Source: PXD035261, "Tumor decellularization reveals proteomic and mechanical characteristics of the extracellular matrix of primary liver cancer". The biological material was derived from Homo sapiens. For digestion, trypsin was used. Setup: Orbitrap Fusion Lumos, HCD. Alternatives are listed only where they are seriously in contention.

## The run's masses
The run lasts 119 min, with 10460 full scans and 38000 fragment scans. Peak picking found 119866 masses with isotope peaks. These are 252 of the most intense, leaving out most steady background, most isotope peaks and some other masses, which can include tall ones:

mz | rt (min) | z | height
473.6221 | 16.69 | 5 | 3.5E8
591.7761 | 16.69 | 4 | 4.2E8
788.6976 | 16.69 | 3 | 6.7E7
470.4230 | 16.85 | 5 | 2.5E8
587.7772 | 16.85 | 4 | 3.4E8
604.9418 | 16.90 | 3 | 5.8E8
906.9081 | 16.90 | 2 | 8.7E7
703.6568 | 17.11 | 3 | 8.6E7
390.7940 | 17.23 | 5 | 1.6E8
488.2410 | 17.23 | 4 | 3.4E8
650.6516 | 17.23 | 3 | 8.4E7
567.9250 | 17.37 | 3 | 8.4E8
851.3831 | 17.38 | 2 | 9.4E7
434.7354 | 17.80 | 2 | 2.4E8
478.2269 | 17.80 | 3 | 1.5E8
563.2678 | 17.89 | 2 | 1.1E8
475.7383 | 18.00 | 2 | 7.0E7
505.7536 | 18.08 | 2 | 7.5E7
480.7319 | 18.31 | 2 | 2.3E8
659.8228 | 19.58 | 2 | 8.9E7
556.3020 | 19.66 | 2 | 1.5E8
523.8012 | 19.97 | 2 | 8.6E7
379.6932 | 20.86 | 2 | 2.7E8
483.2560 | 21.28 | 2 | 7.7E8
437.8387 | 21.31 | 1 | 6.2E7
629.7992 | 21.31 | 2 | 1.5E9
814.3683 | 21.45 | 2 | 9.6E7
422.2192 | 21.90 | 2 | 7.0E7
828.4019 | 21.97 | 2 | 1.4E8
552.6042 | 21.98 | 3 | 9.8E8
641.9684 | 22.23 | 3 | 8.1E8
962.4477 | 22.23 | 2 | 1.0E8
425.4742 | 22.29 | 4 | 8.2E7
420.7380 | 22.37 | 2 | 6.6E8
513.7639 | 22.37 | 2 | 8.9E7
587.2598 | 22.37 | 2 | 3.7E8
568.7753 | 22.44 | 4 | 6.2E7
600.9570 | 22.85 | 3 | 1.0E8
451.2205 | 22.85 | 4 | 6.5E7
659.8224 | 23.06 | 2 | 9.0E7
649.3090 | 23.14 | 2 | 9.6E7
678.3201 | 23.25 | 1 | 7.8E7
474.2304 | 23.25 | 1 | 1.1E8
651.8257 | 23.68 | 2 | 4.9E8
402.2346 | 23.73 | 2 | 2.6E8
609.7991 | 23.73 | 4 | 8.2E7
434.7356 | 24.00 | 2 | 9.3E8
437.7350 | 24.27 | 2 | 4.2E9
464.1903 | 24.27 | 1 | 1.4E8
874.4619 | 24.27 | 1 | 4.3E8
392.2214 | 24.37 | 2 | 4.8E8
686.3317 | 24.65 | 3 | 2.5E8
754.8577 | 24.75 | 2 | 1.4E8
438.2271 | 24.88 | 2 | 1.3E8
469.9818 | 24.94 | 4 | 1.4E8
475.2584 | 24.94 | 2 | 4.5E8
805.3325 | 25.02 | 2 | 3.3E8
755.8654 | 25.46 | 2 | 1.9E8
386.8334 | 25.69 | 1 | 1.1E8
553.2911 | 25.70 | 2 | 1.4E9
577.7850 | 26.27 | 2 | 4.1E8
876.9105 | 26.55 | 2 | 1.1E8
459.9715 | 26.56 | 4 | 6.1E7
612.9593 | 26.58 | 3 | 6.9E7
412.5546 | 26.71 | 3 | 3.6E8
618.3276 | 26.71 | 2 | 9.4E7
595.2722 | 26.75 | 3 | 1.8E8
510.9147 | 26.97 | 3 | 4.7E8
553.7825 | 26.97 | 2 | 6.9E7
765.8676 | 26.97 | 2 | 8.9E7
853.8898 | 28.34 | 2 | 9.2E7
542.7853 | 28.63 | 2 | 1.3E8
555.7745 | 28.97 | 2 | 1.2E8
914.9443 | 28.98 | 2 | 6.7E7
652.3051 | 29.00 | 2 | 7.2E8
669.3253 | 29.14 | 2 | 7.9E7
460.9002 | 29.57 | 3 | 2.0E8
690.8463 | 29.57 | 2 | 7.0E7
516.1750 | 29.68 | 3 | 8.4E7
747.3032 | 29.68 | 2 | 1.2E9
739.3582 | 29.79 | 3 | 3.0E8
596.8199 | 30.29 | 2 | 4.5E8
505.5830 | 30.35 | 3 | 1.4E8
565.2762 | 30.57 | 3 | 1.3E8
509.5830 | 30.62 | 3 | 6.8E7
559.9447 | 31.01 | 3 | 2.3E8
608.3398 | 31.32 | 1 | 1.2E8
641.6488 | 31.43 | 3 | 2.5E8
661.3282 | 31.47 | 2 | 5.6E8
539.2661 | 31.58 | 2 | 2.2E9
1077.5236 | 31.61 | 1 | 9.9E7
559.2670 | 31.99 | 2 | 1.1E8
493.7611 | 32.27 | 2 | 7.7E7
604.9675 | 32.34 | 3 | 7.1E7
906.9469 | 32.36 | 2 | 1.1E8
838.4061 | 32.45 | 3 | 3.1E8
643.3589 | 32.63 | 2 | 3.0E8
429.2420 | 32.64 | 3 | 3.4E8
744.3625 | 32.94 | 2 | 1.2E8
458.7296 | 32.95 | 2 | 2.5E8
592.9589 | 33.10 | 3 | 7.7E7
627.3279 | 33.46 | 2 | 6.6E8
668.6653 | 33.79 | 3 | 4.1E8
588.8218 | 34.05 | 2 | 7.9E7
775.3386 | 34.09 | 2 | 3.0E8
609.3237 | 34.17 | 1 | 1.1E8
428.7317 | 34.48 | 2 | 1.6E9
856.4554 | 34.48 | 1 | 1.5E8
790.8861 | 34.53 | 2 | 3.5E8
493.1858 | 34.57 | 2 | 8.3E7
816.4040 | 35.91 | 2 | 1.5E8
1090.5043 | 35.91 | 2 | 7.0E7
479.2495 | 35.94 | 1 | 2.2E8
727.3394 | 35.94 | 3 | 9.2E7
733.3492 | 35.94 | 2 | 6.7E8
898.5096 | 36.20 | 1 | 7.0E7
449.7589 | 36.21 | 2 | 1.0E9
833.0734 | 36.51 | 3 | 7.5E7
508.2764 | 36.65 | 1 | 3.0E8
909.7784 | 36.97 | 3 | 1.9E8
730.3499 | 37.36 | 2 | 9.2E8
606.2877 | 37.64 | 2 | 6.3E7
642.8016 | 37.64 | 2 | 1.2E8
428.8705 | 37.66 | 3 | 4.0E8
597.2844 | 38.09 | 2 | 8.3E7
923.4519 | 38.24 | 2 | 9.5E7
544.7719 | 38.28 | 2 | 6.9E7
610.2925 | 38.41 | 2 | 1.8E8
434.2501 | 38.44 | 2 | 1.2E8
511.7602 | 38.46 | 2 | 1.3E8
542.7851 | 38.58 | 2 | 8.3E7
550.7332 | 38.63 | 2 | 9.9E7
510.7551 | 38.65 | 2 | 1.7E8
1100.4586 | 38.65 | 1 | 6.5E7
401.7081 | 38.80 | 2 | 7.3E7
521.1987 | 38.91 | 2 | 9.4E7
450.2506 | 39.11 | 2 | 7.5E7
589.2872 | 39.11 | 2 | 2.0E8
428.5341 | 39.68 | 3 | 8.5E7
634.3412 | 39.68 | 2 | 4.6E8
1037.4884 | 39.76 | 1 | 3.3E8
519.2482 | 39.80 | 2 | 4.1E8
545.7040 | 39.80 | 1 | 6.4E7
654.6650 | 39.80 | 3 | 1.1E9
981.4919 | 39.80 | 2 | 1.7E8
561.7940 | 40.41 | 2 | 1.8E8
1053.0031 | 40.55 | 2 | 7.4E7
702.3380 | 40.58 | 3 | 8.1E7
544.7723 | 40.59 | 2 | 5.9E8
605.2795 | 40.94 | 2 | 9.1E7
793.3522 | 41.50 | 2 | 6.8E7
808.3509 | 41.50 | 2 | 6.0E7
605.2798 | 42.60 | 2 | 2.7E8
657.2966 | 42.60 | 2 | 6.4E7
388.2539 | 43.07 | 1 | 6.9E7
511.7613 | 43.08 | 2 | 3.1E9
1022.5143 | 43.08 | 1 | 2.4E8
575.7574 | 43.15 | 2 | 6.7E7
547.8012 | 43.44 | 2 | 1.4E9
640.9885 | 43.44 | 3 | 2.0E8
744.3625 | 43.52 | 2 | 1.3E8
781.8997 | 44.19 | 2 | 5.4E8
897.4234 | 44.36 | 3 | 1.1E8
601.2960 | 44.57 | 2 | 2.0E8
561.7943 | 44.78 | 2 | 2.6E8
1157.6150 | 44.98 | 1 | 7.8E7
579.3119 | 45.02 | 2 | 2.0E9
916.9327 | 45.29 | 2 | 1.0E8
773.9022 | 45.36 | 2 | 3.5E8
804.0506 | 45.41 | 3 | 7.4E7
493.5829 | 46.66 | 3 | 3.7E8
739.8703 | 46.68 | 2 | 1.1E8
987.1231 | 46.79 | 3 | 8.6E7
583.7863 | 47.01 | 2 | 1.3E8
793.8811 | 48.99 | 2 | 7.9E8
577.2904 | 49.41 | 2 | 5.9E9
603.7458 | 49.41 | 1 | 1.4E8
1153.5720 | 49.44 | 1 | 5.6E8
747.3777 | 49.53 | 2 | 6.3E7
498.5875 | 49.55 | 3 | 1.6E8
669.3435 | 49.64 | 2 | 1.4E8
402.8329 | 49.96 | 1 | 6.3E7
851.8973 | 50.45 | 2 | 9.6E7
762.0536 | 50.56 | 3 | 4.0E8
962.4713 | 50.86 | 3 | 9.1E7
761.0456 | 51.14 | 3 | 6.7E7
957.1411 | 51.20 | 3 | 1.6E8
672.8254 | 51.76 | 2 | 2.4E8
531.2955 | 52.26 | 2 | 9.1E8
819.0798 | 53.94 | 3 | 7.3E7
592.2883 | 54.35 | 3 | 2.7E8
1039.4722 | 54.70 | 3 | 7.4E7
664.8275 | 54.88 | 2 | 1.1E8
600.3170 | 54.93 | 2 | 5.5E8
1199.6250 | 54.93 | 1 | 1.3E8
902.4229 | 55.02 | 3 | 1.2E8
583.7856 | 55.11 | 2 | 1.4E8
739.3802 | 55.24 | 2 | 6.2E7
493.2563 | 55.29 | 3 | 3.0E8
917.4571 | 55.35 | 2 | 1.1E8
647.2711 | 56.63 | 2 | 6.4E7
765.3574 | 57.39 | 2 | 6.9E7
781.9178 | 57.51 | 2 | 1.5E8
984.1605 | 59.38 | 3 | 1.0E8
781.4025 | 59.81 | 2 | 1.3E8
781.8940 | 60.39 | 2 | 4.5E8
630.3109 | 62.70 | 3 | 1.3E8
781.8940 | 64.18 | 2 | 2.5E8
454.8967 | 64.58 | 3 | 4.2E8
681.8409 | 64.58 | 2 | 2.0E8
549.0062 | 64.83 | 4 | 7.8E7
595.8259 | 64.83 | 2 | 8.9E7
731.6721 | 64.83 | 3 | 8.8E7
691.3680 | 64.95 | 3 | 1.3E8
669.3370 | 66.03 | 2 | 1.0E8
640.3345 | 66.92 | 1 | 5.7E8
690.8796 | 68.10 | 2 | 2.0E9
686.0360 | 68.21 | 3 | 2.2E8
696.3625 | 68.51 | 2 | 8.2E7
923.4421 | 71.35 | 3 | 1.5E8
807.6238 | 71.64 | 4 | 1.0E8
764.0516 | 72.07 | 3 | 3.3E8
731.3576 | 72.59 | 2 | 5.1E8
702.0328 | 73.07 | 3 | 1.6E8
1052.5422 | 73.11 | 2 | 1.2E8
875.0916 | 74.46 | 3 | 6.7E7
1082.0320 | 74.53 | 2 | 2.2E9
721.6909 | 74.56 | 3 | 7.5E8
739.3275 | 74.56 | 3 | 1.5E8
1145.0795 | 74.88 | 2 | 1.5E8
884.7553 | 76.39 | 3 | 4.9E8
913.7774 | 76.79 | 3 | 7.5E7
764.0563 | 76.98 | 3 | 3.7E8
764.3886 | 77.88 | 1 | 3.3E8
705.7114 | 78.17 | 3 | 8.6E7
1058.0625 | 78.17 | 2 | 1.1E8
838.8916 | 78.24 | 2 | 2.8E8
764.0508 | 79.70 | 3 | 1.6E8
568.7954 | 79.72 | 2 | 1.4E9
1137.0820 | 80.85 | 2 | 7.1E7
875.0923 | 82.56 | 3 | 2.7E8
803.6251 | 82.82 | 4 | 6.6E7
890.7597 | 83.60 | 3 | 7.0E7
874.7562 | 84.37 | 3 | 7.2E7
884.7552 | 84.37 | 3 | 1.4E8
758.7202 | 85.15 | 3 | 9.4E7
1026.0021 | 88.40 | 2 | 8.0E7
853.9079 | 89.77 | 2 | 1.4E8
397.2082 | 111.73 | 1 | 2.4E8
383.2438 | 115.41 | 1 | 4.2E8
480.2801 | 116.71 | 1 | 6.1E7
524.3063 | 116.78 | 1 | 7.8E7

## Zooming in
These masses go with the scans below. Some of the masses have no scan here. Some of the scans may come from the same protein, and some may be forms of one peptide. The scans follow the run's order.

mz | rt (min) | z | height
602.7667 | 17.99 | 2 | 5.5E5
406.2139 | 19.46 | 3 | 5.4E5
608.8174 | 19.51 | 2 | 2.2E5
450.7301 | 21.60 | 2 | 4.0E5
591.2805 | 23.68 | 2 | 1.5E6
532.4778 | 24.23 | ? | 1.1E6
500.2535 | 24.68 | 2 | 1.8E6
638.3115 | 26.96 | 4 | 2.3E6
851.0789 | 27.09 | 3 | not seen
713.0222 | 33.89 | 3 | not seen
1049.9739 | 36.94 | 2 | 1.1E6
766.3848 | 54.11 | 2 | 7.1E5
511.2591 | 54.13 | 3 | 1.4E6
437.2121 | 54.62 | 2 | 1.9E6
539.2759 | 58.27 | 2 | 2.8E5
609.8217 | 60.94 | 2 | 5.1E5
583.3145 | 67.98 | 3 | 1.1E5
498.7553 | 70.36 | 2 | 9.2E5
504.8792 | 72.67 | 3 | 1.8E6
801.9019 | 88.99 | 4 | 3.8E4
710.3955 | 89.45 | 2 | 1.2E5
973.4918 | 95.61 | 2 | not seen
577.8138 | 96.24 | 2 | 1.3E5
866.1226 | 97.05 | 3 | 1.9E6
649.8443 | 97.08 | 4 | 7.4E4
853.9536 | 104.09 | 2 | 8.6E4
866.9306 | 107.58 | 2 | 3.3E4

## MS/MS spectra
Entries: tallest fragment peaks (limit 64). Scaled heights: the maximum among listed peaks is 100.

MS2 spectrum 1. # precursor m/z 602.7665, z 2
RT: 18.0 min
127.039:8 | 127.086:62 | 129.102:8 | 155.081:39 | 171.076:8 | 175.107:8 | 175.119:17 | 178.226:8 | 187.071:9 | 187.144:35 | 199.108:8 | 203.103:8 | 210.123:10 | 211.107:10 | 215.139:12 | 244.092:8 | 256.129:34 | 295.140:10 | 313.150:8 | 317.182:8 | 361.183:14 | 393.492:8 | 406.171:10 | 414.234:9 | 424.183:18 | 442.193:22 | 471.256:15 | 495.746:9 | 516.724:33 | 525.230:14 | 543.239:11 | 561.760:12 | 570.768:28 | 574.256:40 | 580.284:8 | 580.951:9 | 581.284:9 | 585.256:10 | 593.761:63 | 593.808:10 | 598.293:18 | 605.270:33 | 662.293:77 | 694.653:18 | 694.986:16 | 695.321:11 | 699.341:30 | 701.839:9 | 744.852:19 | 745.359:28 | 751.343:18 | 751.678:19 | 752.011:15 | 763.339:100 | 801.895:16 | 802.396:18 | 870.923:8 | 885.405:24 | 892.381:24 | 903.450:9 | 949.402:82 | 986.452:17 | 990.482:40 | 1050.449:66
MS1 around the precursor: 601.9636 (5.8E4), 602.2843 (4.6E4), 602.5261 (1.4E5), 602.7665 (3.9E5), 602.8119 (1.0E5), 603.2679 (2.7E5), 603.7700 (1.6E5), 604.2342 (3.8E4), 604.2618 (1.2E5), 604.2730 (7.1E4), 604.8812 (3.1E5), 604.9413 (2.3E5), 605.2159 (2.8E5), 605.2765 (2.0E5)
Peptide: GPTGETGPM[Oxidation]GER
ID confidence: 60%
Alternative assignments: GPTGETGP[Oxidation]MGER [40%]
Protein: Collagen alpha-1(V) chain (COL5A1, P20908)
Peak annotations, taking the likeliest candidate: 175.12 = y1, 361.18 = y3, 605.27 = y5, 662.29 = y6, 763.34 = y7, 892.38 = y8, 949.40 = y9, 1050.45 = y10, 574.26 = y11 2+, 155.08 = b2, 256.13 = b3, 313.15 = b4, 442.19 = b5, 543.24 = b6, 598.29 = y6-CH4SO, 699.34 = y7-CH4SO, 885.41 = y9-CH4SO, 986.45 = y10-CH4SO, 516.72 = y10-H2O 2+, 295.14 = b4-H2O, 424.18 = b5-H2O, 525.23 = b6-H2O, 127.09 = a2, 570.77 = prec-CH4SO 2+, 593.76 = prec-H2O 2+, 187.07 = GE internal, 199.11 = PT internal

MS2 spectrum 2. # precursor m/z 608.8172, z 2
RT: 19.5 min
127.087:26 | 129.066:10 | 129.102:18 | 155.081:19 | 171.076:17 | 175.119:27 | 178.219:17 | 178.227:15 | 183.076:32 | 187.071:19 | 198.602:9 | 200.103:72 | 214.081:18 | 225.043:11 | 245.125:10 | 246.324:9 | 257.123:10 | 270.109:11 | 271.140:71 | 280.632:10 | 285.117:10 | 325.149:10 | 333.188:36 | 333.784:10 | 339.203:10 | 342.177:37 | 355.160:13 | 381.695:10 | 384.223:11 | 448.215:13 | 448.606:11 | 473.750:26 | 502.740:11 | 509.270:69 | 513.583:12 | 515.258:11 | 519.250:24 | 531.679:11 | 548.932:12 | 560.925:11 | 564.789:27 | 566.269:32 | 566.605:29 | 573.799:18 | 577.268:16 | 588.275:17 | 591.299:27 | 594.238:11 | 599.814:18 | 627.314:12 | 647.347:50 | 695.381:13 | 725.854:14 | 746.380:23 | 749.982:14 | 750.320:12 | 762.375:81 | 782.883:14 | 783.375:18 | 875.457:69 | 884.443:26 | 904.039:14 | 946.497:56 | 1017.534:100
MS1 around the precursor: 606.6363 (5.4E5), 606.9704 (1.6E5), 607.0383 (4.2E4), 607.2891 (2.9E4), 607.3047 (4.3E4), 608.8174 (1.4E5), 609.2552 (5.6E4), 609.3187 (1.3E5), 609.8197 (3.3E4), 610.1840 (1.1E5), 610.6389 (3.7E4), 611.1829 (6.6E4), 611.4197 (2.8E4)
Peptide: AQAALDKAN[Deamidated]ASR
ID confidence: 99%
Protein: Laminin subunit beta-2 (LAMB2, P55268)
Peak annotations: 175.12 = y1, 333.19 = y3, 448.22 = y4, 519.25 = y5, 647.35 = y6, 762.38 = y7, 875.46 = y8, 946.50 = y9, 473.75 = y9 2+, 1017.53 = y10, 509.27 = y10 2+, 200.10 = b2, 271.14 = b3, 342.18 = b4, 884.44 = b9, 245.13 = y2-NH3, 564.79 = y11-NH3 2+, 183.08 = b2-NH3, 325.15 = b4-NH3, 599.81 = prec-H2O 2+, 187.07 = AN[Deamidated] internal, 384.22 = QAAL internal

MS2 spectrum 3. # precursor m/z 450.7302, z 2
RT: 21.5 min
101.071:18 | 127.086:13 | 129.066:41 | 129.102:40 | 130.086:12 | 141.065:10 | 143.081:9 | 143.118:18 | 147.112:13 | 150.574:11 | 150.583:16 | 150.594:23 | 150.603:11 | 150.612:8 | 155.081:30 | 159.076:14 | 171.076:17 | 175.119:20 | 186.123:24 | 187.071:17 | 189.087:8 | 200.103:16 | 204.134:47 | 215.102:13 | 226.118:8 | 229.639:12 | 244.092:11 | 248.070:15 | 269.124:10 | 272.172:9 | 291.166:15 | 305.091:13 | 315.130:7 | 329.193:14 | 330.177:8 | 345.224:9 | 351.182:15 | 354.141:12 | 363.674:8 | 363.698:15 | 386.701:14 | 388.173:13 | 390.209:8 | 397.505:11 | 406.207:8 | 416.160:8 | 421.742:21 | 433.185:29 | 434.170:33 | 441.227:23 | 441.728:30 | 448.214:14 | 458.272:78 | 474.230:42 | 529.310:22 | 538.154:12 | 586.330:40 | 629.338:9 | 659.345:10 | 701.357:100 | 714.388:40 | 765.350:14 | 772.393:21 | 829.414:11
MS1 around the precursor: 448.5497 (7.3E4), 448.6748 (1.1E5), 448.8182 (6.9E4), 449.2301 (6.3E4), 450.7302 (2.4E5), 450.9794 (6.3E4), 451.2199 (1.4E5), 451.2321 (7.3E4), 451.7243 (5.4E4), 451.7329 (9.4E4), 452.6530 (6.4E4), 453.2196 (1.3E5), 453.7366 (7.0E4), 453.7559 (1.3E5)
Peptide: GEQGISGPR
ID confidence: 99%
Protein: Collagen alpha-3(VI) chain (COL6A3, P12111)
Peak annotations: 175.12 = y1, 272.17 = y2, 329.19 = y3, 529.31 = y5, 586.33 = y6, 714.39 = y7, 187.07 = b2, 315.13 = b3, 200.10 = y4-NH3 2+, 354.14 = b4-H2O, 159.08 = a2, 441.73 = prec-H2O 2+, 101.07 = Imm-Q

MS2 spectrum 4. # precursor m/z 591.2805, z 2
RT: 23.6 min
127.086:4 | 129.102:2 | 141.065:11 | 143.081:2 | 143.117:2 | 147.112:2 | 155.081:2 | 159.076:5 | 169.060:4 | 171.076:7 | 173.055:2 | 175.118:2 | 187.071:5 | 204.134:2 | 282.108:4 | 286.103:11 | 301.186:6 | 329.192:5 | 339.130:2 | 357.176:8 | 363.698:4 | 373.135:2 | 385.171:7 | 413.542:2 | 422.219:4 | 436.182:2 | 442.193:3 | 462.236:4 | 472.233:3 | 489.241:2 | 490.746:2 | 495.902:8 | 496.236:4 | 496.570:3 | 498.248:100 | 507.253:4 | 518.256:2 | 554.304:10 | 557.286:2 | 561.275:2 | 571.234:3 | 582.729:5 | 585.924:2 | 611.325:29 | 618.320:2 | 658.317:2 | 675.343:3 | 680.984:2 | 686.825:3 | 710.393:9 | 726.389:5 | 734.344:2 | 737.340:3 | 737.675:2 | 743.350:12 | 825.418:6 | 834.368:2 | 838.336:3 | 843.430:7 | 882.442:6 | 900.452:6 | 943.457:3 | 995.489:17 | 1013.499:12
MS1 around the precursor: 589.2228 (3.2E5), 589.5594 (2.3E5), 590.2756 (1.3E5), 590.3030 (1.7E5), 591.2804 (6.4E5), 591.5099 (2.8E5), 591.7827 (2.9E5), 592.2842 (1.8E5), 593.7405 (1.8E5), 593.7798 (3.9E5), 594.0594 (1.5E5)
Peptide: GEP[Oxidation]GDVGPQGPR
ID confidence: 90%
Protein: Collagen alpha-1(V) chain (COL5A1, P20908)
Peak annotations: 175.12 = y1, 329.19 = y3, 554.30 = y5, 611.33 = y6, 710.39 = y7, 825.42 = y8, 882.44 = y9, 995.49 = y10, 498.25 = y10 2+, 187.07 = b2, 571.23 = b6, 489.24 = y10-H2O 2+, 169.06 = b2-H2O, 282.11 = b3-H2O, 339.13 = b4-H2O, 159.08 = a2, 127.09 = GP-CO internal, 143.08 = P[Oxidation]G-CO internal, 155.08 = GP internal, 171.08 = P[Oxidation]G internal, 173.06 = GD internal, 286.10 = P[Oxidation]GD internal, 385.17 = P[Oxidation]GDV internal, 442.19 = P[Oxidation]GDVG internal

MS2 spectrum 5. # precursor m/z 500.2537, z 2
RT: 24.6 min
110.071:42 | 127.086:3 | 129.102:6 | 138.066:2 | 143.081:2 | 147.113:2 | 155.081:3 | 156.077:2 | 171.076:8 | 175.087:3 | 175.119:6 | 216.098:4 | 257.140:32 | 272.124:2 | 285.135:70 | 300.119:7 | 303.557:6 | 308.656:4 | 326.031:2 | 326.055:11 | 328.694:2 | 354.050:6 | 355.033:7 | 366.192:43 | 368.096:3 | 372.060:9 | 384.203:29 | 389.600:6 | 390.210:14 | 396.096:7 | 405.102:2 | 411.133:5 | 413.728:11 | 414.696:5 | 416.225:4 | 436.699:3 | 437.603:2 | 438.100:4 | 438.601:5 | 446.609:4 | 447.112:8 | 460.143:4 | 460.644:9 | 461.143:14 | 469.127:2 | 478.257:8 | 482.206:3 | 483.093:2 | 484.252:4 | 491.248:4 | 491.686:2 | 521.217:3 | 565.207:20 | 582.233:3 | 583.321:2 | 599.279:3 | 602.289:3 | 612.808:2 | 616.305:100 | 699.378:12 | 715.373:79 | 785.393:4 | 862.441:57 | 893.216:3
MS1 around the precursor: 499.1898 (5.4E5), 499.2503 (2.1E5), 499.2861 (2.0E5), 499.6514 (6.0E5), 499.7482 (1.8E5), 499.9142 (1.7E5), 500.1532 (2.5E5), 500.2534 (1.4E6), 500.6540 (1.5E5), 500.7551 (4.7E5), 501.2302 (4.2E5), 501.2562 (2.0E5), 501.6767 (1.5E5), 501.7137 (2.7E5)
Peptide: HFVPEAGSR
ID confidence: 99%
Protein: Collagen alpha-3(VI) chain (COL6A3, P12111)
Peak annotations: 175.12 = y1, 390.21 = y4, 616.31 = y6, 308.66 = y6 2+, 715.37 = y7, 862.44 = y8, 285.14 = b2, 384.20 = b3, 599.28 = y6-NH3, 366.19 = b3-H2O, 257.14 = a2, 491.25 = prec-H2O 2+, 216.10 = AGS internal, 110.07 = Imm-H

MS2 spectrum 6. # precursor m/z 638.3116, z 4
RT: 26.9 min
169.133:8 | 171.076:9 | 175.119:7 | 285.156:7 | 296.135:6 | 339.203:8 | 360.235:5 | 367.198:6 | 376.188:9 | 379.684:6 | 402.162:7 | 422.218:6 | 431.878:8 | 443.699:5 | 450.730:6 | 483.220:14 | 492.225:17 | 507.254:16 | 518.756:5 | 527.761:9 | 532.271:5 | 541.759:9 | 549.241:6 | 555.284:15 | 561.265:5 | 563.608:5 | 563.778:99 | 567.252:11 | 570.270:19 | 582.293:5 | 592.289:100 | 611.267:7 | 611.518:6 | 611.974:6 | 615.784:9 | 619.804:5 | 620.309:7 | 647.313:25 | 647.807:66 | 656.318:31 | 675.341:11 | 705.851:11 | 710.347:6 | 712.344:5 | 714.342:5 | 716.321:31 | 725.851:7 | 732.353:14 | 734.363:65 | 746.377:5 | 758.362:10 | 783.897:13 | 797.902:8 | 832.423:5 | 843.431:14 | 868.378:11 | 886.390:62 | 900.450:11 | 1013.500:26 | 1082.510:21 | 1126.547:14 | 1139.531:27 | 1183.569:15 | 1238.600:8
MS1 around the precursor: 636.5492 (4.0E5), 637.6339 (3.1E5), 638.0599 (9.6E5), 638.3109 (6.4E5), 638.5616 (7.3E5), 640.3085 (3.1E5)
Peptide: none found

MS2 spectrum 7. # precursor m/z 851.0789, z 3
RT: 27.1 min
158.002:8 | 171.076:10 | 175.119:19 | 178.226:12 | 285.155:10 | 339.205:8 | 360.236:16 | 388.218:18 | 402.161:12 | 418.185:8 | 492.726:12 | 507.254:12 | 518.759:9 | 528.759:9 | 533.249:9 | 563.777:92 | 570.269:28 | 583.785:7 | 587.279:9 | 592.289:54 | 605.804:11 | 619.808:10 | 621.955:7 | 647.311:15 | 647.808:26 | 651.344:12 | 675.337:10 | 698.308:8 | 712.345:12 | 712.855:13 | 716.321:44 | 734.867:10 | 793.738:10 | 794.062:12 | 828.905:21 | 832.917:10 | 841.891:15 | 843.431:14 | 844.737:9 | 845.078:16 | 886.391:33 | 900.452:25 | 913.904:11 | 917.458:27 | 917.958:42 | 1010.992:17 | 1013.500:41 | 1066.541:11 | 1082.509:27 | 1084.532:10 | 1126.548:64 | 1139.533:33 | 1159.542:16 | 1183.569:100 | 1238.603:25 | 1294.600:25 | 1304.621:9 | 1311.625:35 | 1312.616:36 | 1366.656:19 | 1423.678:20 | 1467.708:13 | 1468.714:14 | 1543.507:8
Peptide: no reliable match

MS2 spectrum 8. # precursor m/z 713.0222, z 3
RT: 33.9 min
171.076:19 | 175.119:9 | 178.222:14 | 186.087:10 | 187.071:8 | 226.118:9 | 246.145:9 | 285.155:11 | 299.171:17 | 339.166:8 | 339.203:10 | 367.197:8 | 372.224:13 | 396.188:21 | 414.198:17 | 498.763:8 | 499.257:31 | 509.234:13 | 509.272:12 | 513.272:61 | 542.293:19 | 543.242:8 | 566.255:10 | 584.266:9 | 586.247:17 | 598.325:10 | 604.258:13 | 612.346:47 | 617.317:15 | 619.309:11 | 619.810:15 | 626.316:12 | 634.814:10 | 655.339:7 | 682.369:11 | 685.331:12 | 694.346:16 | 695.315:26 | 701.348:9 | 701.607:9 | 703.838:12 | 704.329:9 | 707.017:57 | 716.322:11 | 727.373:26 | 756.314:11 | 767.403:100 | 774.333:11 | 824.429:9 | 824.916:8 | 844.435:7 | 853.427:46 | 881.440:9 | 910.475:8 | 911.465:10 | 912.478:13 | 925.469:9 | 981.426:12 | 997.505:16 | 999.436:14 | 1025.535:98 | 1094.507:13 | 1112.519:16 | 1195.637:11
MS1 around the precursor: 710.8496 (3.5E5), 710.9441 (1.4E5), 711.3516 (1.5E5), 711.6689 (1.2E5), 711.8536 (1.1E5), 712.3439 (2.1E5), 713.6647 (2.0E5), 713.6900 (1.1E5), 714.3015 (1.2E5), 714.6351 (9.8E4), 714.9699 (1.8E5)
Peptide: no confident match

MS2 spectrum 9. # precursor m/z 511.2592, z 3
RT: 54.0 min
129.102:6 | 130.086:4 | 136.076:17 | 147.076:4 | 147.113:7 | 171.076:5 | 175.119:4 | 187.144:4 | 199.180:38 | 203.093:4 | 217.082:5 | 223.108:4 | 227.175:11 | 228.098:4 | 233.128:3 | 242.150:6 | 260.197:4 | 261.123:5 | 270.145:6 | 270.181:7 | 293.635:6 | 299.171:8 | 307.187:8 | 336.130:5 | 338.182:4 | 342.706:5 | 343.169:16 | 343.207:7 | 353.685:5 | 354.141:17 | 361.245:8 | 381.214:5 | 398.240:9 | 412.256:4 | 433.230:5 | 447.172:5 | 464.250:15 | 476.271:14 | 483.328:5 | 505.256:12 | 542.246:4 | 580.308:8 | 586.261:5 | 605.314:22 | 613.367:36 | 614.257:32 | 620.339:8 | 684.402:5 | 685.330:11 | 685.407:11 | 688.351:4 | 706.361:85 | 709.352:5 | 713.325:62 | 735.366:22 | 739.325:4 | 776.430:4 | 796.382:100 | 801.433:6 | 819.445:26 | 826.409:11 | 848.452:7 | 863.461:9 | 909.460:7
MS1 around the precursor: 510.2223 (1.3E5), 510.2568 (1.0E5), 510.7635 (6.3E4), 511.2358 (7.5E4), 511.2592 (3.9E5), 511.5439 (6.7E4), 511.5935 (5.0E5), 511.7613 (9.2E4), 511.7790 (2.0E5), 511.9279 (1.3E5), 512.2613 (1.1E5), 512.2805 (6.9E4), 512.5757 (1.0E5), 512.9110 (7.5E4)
Peptide: SQ[Deamidated]HPYVLTEDTLK
ID confidence: 98%
Protein: Collagen alpha-3(VI) chain (COL6A3, P12111)
Peak annotations: 147.11 = y1, 260.20 = y2, 361.25 = y3, 476.27 = y4, 605.31 = y5, 706.36 = y6, 353.69 = y6 2+, 819.45 = y7, 217.08 = b2, 354.14 = b3, 614.26 = b5, 713.33 = b6, 826.41 = b7, 586.26 = b10 2+, 129.10 = y1-H2O, 130.09 = y1-NH3, 688.35 = y6-H2O, 801.43 = y7-H2O, 336.13 = b3-H2O, 685.33 = a6, 505.26 = prec-H2O 3+, 233.13 = PY-CO internal, 261.12 = PY internal, 447.17 = TEDT internal, 136.08 = Imm-Y

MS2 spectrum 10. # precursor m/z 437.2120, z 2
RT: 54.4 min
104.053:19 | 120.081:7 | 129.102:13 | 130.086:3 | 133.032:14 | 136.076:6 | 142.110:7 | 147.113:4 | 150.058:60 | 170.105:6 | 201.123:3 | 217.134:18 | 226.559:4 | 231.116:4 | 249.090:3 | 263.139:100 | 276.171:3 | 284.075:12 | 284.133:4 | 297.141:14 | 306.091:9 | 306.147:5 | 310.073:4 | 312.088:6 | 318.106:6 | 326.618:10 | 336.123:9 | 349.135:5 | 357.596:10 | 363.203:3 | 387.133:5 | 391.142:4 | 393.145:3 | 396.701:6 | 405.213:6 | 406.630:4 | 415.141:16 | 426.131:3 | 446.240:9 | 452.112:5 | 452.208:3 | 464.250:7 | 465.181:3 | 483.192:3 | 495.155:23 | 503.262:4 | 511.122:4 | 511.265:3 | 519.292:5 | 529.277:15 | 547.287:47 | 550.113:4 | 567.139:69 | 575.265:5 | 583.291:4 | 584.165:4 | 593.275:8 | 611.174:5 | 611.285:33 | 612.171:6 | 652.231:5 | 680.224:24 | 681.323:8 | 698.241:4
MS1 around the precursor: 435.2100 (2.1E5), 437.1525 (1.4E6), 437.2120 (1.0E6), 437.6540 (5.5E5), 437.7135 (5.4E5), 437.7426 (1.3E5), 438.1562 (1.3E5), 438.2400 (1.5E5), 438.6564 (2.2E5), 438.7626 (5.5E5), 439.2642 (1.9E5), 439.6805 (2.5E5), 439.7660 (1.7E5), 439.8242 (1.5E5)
Peptide: KFSTM[Oxidation]PF
ID confidence: 95%
Protein: Collagen alpha-1(IV) chain (COL4A1, P02462)
Peak annotations: 263.14 = y2, 276.17 = b2, 363.20 = b3, 464.25 = b4, 611.29 = b5, 306.15 = b5 2+, 681.32 = y6-CH4SO, 446.24 = b4-H2O, 547.29 = b5-CH4SO, 593.28 = b5-H2O, 297.14 = b5-H2O 2+, 583.29 = a5, 405.21 = prec-CH4SO 2+, 336.12 = STM[Oxidation] internal, 483.19 = FSTM[Oxidation] internal, 104.05 = Imm-M, 120.08 = Imm-F

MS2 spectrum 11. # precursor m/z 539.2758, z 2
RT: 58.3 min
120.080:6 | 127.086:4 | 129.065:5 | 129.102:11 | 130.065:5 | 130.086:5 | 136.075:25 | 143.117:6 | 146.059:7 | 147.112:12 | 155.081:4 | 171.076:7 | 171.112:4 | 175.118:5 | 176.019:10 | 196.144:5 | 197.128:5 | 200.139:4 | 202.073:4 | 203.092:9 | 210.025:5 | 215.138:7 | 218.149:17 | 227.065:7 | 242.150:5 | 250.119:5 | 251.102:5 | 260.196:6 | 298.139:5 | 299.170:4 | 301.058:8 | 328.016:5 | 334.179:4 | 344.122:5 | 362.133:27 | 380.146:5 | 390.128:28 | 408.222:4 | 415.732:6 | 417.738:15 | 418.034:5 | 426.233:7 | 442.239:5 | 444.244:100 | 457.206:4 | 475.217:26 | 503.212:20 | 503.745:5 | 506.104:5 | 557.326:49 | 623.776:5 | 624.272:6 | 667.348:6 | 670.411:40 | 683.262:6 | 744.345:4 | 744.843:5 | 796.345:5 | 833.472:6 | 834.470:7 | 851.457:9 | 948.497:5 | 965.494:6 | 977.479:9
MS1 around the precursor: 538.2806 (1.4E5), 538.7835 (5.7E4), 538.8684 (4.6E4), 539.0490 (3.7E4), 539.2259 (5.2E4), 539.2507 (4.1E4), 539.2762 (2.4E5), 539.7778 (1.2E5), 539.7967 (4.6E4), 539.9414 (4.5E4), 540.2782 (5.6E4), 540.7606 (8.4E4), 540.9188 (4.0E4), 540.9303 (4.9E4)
Peptide: EN[Deamidated]YLLPEAK
ID confidence: 98%
Protein: Complement factor H-related protein 5 (CFHR5, Q9BXR6)
Peak annotations: 147.11 = y1, 218.15 = y2, 444.24 = y4, 557.33 = y5, 670.41 = y6, 833.47 = y7, 948.50 = y8, 129.10 = y1-H2O, 130.09 = y1-NH3, 200.14 = y2-H2O, 426.23 = y4-H2O, 227.07 = b2-H2O, 390.13 = b3-H2O, 503.21 = b4-H2O, 380.15 = a3, 298.14 = PEA internal, 136.08 = Imm-Y

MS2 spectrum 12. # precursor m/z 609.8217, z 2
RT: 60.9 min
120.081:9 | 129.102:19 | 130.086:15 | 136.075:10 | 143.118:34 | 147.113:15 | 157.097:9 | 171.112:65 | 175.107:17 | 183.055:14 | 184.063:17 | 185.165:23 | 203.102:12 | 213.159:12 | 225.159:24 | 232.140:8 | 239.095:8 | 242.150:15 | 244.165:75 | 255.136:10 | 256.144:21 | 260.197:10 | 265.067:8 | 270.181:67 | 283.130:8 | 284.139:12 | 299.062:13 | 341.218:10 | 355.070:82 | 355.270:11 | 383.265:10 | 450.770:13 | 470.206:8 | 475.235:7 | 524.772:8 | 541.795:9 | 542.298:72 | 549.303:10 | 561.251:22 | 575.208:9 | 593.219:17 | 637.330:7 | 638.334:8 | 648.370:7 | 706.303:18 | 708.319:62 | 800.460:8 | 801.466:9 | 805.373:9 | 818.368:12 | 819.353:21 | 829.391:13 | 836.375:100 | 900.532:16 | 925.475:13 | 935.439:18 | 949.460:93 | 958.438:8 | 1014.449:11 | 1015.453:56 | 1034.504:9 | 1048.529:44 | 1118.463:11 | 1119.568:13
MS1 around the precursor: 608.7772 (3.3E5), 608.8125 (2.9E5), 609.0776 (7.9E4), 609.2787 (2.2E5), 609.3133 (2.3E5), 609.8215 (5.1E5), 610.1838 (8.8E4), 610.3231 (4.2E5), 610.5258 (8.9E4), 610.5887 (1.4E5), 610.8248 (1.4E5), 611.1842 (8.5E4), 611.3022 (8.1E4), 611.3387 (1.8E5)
Peptide: VAVIQFSDDPK
ID confidence: 99%
Protein: Collagen alpha-3(VI) chain (COL6A3, P12111)
Peak annotations: 147.11 = y1, 244.17 = y2, 561.25 = y5, 708.32 = y6, 836.38 = y7, 949.46 = y8, 475.24 = y8 2+, 1048.53 = y9, 524.77 = y9 2+, 1119.57 = y10, 171.11 = b2, 270.18 = b3, 383.27 = b4, 129.10 = y1-H2O, 130.09 = y1-NH3, 818.37 = y7-H2O, 819.35 = y7-NH3, 143.12 = a2, 355.27 = a4, 185.17 = VI-CO internal, 213.16 = VI internal, 242.15 = IQ internal, 341.22 = VIQ internal, 120.08 = Imm-F

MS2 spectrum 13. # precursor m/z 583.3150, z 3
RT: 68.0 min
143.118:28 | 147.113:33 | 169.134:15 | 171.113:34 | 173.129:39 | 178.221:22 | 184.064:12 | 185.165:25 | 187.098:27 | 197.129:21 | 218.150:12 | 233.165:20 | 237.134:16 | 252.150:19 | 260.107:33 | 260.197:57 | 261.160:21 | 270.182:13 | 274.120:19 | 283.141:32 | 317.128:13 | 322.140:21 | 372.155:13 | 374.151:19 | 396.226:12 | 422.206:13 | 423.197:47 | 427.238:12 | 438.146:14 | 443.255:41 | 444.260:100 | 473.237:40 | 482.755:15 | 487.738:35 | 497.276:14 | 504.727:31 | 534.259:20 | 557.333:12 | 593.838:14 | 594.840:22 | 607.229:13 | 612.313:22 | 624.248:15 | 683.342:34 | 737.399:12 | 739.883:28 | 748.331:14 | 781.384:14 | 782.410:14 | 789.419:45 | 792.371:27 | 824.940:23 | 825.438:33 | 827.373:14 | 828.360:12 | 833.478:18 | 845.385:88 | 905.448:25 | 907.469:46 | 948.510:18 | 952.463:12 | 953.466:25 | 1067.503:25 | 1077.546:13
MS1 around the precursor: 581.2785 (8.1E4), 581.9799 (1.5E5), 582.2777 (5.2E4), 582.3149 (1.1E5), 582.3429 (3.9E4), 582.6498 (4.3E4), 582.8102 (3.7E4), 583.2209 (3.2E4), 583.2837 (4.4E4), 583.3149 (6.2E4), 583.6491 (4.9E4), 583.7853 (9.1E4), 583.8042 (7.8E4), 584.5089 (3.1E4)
Relative to scan 11, this peptide measures about 670.39 Da heavier. Shared peaks include that scan's y1, y2, y5, y7 and y8.
Peptide: VAVLC[Carbamidomethyl]KEN[Deamidated]YLLPEAK
ID confidence: 99%
Protein: Complement factor H-related protein 5 (CFHR5, Q9BXR6)
Peak annotations: 147.11 = y1, 218.15 = y2, 557.33 = y5, 833.48 = y7, 948.51 = y8, 1077.55 = y9, 683.34 = y11 2+, 739.88 = y12 2+, 789.42 = y13 2+, 824.94 = y14 2+, 171.11 = b2, 270.18 = b3, 143.12 = a2, 825.44 = y14 2+ 13C

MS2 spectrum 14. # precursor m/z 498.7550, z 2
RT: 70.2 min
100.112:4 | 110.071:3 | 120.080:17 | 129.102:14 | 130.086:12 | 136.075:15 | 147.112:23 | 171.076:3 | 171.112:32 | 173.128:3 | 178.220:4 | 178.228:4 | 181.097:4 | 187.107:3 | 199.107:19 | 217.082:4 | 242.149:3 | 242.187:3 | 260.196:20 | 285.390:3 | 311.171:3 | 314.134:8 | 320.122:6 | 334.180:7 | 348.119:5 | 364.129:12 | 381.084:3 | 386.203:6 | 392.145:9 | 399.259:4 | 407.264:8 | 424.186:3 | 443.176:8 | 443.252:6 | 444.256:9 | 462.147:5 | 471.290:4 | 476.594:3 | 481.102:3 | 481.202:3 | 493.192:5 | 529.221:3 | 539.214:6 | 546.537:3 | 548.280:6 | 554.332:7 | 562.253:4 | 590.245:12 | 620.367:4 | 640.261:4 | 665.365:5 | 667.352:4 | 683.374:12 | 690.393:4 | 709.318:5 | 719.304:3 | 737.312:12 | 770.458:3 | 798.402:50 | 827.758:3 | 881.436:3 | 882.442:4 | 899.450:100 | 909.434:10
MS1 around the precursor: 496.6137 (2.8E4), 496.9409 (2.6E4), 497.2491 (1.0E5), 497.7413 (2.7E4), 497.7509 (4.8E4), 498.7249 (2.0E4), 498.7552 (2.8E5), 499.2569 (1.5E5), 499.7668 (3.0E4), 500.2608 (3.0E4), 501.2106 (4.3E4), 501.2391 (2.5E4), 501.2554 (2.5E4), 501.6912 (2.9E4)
Peptide: PTDEFFLK
ID confidence: 99%
Protein: Collagen alpha-3(VI) chain (COL6A3, P12111)
Peak annotations: 147.11 = y1, 260.20 = y2, 407.26 = y3, 554.33 = y4, 683.37 = y5, 798.40 = y6, 899.45 = y7, 199.11 = b2, 314.13 = b3, 443.18 = b4, 590.25 = b5, 737.31 = b6, 129.10 = y1-H2O, 130.09 = y1-NH3, 242.19 = y2-H2O, 665.37 = y5-H2O, 881.44 = y7-H2O, 181.10 = b2-H2O, 719.30 = b6-H2O, 171.11 = a2, 562.25 = a5, 709.32 = a6, 217.08 = TD internal, 392.15 = DEF internal, 424.19 = EFF internal, 493.19 = TDEF internal, 539.21 = DEFF internal, 120.08 = Imm-F

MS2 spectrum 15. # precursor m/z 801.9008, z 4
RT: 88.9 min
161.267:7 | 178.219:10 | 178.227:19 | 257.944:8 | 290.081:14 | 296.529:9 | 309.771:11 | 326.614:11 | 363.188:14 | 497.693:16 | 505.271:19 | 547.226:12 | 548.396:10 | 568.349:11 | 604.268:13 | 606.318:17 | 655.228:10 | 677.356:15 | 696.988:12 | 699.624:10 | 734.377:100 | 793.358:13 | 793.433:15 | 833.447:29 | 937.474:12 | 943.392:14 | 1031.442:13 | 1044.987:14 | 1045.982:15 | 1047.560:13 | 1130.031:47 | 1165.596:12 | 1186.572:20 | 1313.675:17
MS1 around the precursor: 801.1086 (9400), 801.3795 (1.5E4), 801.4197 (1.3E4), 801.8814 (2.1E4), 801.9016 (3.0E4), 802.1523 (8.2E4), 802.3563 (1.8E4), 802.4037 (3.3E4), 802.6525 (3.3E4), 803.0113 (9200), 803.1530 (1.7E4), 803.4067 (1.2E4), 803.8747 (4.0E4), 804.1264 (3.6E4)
Peptide: M[Oxidation]EGM[Oxidation]KGC[Carbamidomethyl]PAVLPIDHVYGTLGIVGATTTQR
ID confidence: 90%
Protein: Periostin (POSTN, Q15063)
Peak annotations: 505.27 = y4, 606.32 = y5, 677.36 = y6, 734.38 = y7, 833.45 = y8, 497.69 = b9 2+, 547.23 = b10 2+, 1044.99 = b19 2+, 696.99 = b19 3+, 1130.03 = b21 2+, 1186.57 = b22 2+, 1047.56 = y20-H2O 2+

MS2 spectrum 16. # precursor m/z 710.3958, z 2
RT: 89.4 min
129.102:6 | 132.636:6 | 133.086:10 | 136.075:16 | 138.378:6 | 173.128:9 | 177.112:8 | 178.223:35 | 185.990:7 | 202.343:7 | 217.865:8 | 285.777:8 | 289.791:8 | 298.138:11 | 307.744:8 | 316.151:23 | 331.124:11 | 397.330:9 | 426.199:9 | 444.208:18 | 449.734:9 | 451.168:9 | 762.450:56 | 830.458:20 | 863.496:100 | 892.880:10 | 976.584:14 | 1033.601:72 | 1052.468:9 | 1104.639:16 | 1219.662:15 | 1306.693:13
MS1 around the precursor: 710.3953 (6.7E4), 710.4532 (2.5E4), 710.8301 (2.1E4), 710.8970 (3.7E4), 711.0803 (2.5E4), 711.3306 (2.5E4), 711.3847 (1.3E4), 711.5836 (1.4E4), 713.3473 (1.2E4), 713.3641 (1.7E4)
Peptide: LSDAGITP[Oxidation]LFLTR
ID confidence: 70%
Protein: Collagen alpha-3(VI) chain (COL6A3, P12111), if the peptide is right
Peak annotations: 762.45 = y6, 863.50 = y7, 976.58 = y8, 1033.60 = y9, 1104.64 = y10, 1219.66 = y11, 1306.69 = y12, 316.15 = b3, 444.21 = b5, 298.14 = b3-H2O, 426.20 = b5-H2O, 173.13 = a2, 331.12 = SDAG internal

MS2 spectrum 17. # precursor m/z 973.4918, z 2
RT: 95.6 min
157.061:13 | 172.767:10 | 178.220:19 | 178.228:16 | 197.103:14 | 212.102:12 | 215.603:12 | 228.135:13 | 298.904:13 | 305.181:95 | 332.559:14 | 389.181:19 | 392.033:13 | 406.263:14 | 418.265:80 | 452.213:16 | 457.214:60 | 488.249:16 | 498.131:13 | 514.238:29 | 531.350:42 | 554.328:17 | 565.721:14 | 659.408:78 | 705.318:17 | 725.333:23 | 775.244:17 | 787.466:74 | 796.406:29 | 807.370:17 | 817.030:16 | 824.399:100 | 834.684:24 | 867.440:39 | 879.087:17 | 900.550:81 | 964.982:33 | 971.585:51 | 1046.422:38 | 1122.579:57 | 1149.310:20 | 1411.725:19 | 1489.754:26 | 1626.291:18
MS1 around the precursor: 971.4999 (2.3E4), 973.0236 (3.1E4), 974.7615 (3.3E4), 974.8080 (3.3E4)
Peptide: GRDQGPNVC[Trioxidation]ALQQILGTK
ID confidence: 90%
Protein: Periostin (POSTN, Q15063)
Peak annotations: 305.18 = y3, 418.27 = y4, 531.35 = y5, 659.41 = y6, 787.47 = y7, 900.55 = y8, 971.59 = y9, 1122.58 = y10, 1489.75 = y14, 457.21 = b4, 514.24 = b5, 725.33 = b7, 824.40 = b8, 1046.42 = b10, 197.10 = b2-NH3, 807.37 = b8-NH3, 796.41 = a8, 964.98 = prec-NH3 2+, 212.10 = PN internal

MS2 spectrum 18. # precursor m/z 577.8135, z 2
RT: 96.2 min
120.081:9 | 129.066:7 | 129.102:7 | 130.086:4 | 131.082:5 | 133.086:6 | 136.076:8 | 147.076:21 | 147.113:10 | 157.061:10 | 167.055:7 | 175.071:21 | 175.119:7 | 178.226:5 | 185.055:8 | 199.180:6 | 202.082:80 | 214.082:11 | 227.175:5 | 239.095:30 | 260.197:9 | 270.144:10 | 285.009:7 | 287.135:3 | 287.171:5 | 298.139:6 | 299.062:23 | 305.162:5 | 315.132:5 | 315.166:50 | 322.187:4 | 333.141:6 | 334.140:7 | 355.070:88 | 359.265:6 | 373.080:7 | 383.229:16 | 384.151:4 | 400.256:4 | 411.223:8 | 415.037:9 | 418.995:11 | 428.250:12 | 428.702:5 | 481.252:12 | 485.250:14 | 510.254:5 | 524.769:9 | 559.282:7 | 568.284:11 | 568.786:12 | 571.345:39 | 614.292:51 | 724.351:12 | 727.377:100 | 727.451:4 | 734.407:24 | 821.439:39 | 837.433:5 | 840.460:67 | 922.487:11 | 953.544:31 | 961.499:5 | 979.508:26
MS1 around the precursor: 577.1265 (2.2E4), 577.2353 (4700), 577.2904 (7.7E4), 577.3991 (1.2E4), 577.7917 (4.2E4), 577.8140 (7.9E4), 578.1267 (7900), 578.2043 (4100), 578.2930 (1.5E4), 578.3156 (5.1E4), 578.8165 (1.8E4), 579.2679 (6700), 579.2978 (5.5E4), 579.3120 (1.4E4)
Peptide: SNLLIEYFR
ID confidence: 99%
Protein: Protein-glutamine gamma-glutamyltransferase 2 (TGM2, P21980)
Peak annotations: 175.12 = y1, 322.19 = y2, 485.25 = y3, 614.29 = y4, 727.38 = y5, 840.46 = y6, 953.54 = y7, 202.08 = b2, 315.17 = b3, 428.25 = b4, 305.16 = y2-NH3, 185.06 = b2-NH3, 298.14 = b3-NH3, 411.22 = b4-NH3, 287.17 = a3, 400.26 = a4, 199.18 = LL-CO internal, 227.18 = LL internal, 120.08 = Imm-F, 136.08 = Imm-Y

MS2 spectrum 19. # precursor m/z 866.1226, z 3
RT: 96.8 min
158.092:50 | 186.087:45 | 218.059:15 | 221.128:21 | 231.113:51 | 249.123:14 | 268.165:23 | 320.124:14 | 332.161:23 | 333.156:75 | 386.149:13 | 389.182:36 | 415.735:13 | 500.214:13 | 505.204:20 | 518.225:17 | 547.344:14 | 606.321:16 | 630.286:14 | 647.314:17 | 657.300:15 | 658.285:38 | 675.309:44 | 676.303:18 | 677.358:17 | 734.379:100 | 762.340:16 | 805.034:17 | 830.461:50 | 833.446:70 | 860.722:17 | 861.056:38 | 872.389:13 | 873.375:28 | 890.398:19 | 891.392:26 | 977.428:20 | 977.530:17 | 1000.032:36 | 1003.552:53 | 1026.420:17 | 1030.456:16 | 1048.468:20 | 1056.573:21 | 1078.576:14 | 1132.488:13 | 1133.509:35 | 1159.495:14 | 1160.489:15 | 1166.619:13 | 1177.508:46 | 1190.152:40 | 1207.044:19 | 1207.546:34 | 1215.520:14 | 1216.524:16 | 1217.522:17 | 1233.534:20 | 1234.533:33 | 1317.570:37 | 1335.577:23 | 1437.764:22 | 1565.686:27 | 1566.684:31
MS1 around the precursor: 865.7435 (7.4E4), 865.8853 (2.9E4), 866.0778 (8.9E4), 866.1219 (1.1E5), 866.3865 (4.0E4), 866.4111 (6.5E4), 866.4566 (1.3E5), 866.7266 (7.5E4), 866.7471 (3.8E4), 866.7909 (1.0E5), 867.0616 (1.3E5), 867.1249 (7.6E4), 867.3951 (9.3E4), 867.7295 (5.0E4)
Against scan 15, this peptide measures about 608.23 Da lighter. The peaks in common include that scan's y5, y6, y7 and y8.
Peptide: GC[Carbamidomethyl]PAVLPIDHVYGTLGIVGATTTQR
ID confidence: 90%
Protein: Periostin (POSTN, Q15063)
Peak annotations: 606.32 = y5, 677.36 = y6, 734.38 = y7, 833.45 = y8, 1003.55 = y10, 1437.76 = y14, 1000.03 = y19 2+, 1056.57 = y20 2+, 1190.15 = y23 2+, 218.06 = b2, 386.15 = b4, 158.09 = y1-NH3, 268.17 = PAV internal

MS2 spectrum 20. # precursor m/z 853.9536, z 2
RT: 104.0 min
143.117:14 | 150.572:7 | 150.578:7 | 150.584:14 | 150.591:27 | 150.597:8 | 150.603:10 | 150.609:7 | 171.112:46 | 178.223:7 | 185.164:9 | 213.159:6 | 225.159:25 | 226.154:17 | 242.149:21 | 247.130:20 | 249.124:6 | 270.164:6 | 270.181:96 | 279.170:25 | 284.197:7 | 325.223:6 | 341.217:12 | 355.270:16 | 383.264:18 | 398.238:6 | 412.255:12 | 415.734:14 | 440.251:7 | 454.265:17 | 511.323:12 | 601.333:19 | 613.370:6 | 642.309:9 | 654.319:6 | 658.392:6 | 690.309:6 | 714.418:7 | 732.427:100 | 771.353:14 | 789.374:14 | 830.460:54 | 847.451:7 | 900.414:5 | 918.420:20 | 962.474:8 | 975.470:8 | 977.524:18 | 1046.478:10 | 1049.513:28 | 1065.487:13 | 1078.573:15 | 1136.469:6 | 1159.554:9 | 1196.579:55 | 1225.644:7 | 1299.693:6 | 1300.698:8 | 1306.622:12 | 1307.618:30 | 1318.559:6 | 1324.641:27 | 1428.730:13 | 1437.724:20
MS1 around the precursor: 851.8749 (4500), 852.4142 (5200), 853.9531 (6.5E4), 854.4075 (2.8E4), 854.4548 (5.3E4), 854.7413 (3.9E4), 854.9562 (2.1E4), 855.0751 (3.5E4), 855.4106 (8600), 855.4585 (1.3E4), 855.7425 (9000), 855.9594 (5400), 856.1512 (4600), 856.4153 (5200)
Relative to scan 12, this peptide measures about 488.26 Da heavier. Recurring here: that scan's b2, b3 and b4. Moved by the same mass: scan 12's y2 to 732.43 (y6 here), y5 to 1049.51 (y9 here), y6 to 1196.58 (y10 here), y7 to 1324.64 (y11 here), y8 to 1437.72 (y12 here).
Peptide: VAVIQFSDDPKVEFL
ID confidence: 99%
Protein: Collagen alpha-3(VI) chain (COL6A3, P12111)
Peak annotations: 279.17 = y2, 732.43 = y6, 847.45 = y7, 962.47 = y8, 1049.51 = y9, 1196.58 = y10, 1324.64 = y11, 1437.72 = y12, 171.11 = b2, 270.18 = b3, 383.26 = b4, 511.32 = b5, 658.39 = b6, 975.47 = b9, 1299.69 = b12, 1428.73 = b13, 714.42 = y6-H2O, 1306.62 = y11-H2O, 1307.62 = y11-NH3, 143.12 = a2, 355.27 = a4, 185.16 = VI-CO internal, 213.16 = VI internal, 226.15 = PK internal, 242.15 = IQ internal, 284.20 = AVI internal, 325.22 = PKV internal, 341.22 = VIQ internal, 412.26 = AVIQ internal, 440.25 = DPKV internal, 454.27 = PKVE internal, 601.33 = PKVEF internal, 1300.70 = b12 13C

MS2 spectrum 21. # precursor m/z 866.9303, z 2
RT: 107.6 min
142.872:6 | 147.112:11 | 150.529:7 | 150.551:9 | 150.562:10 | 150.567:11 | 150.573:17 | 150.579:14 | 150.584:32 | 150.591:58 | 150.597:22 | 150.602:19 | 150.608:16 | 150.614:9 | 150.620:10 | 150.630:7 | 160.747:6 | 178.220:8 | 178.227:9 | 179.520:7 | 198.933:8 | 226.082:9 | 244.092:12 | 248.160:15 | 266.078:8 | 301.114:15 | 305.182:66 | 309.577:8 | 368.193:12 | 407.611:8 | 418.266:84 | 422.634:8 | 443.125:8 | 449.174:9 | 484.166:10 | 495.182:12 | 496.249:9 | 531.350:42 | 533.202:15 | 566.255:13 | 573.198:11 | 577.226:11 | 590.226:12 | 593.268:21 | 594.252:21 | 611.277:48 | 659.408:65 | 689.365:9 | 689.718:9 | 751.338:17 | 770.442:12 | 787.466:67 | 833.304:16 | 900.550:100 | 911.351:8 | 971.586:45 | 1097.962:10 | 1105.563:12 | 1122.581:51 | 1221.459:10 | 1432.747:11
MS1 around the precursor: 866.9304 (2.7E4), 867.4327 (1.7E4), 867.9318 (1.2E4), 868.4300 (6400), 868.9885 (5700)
Against scan 17, the neutral mass is about 213.12 Da lighter. Recurring here: scan 17's y3, y4, y5, y6, y7, y8, y9 and y10. Shifted by that mass: that scan's b4 to 244.09 (b2 here), b5 to 301.11 (b3 here), b8 to 611.28 (b6 here), b10 to 833.30 (b8 here).
Peptide: DQGPNVC[Trioxidation]ALQQILGTK
ID confidence: 90%
Protein: Periostin (POSTN, Q15063)
Peak annotations: 147.11 = y1, 248.16 = y2, 305.18 = y3, 418.27 = y4, 531.35 = y5, 659.41 = y6, 787.47 = y7, 900.55 = y8, 971.59 = y9, 1122.58 = y10, 1432.75 = y13, 244.09 = b2, 301.11 = b3, 611.28 = b6, 833.30 = b8, 770.44 = y7-NH3, 1105.56 = y10-NH3, 226.08 = b2-H2O, 495.18 = b5-NH3, 593.27 = b6-H2O, 594.25 = b6-NH3, 368.19 = GPNV internal, 533.20 = PNVC[Trioxidation]A internal

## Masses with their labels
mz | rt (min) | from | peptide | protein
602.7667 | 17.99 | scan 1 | GPTGETGPM[Oxidation]GER (site uncertain) | COL5A1
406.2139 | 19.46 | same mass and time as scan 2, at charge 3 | AQAALDKAN[Deamidated]ASR | LAMB2
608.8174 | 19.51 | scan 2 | AQAALDKAN[Deamidated]ASR | LAMB2
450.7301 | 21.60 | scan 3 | GEQGISGPR | COL6A3
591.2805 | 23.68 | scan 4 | GEP[Oxidation]GDVGPQGPR | COL5A1
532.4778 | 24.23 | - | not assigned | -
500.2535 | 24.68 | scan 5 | HFVPEAGSR | COL6A3
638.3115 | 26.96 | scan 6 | not assigned | -
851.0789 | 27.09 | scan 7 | not assigned | -
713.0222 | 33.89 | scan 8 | not assigned | -
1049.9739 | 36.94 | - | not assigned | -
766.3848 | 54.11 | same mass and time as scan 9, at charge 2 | SQ[Deamidated]HPYVLTEDTLK | COL6A3
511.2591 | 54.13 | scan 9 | SQ[Deamidated]HPYVLTEDTLK | COL6A3
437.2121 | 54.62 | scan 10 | KFSTM[Oxidation]PF | COL4A1
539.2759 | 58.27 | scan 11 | EN[Deamidated]YLLPEAK | CFHR5
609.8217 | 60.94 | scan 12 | VAVIQFSDDPK | COL6A3
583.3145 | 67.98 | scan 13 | VAVLC[Carbamidomethyl]KEN[Deamidated]YLLPEAK | CFHR5
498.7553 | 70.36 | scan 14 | PTDEFFLK | COL6A3
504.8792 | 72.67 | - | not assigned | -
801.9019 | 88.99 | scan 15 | M[Oxidation]EGM[Oxidation]KGC[Carbamidomethyl]PAVLPIDHVYGTLGIVGATTTQR | POSTN
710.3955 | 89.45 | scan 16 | LSDAGITP[Oxidation]LFLTR (uncertain) | COL6A3, if the peptide is right
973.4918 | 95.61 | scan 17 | GRDQGPNVC[Trioxidation]ALQQILGTK | POSTN
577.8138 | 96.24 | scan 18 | SNLLIEYFR | TGM2
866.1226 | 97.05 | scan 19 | GC[Carbamidomethyl]PAVLPIDHVYGTLGIVGATTTQR | POSTN
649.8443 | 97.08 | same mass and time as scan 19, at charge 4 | GC[Carbamidomethyl]PAVLPIDHVYGTLGIVGATTTQR | POSTN
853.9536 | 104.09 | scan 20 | VAVIQFSDDPKVEFL | COL6A3
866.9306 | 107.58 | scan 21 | DQGPNVC[Trioxidation]ALQQILGTK | POSTN

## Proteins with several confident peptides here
- Scans 1 and 4: 2 peptides of Collagen alpha-1(V) chain (COL5A1, P20908). These scans cover residues 583-594 and 1003-1014 of its 1838 residues.
- Scans 3, 5, 9, 12, 14 and 20: 6 peptides of Collagen alpha-3(VI) chain (COL6A3, P12111). These scans cover residues 1271-1285, 1687-1694, 1730-1738, 1919-1931 and 2243-2251 of its 3177 residues. Scan 16 may belong here too.
- Scans 11 and 13: 2 peptides of Complement factor H-related protein 5 (CFHR5, Q9BXR6). These scans cover residues 413-427 of its 569 residues.
- Scans 15, 17, 19 and 21: 4 peptides of Periostin (POSTN, Q15063). These scans cover residues 36-53 and 86-115 of its 836 residues.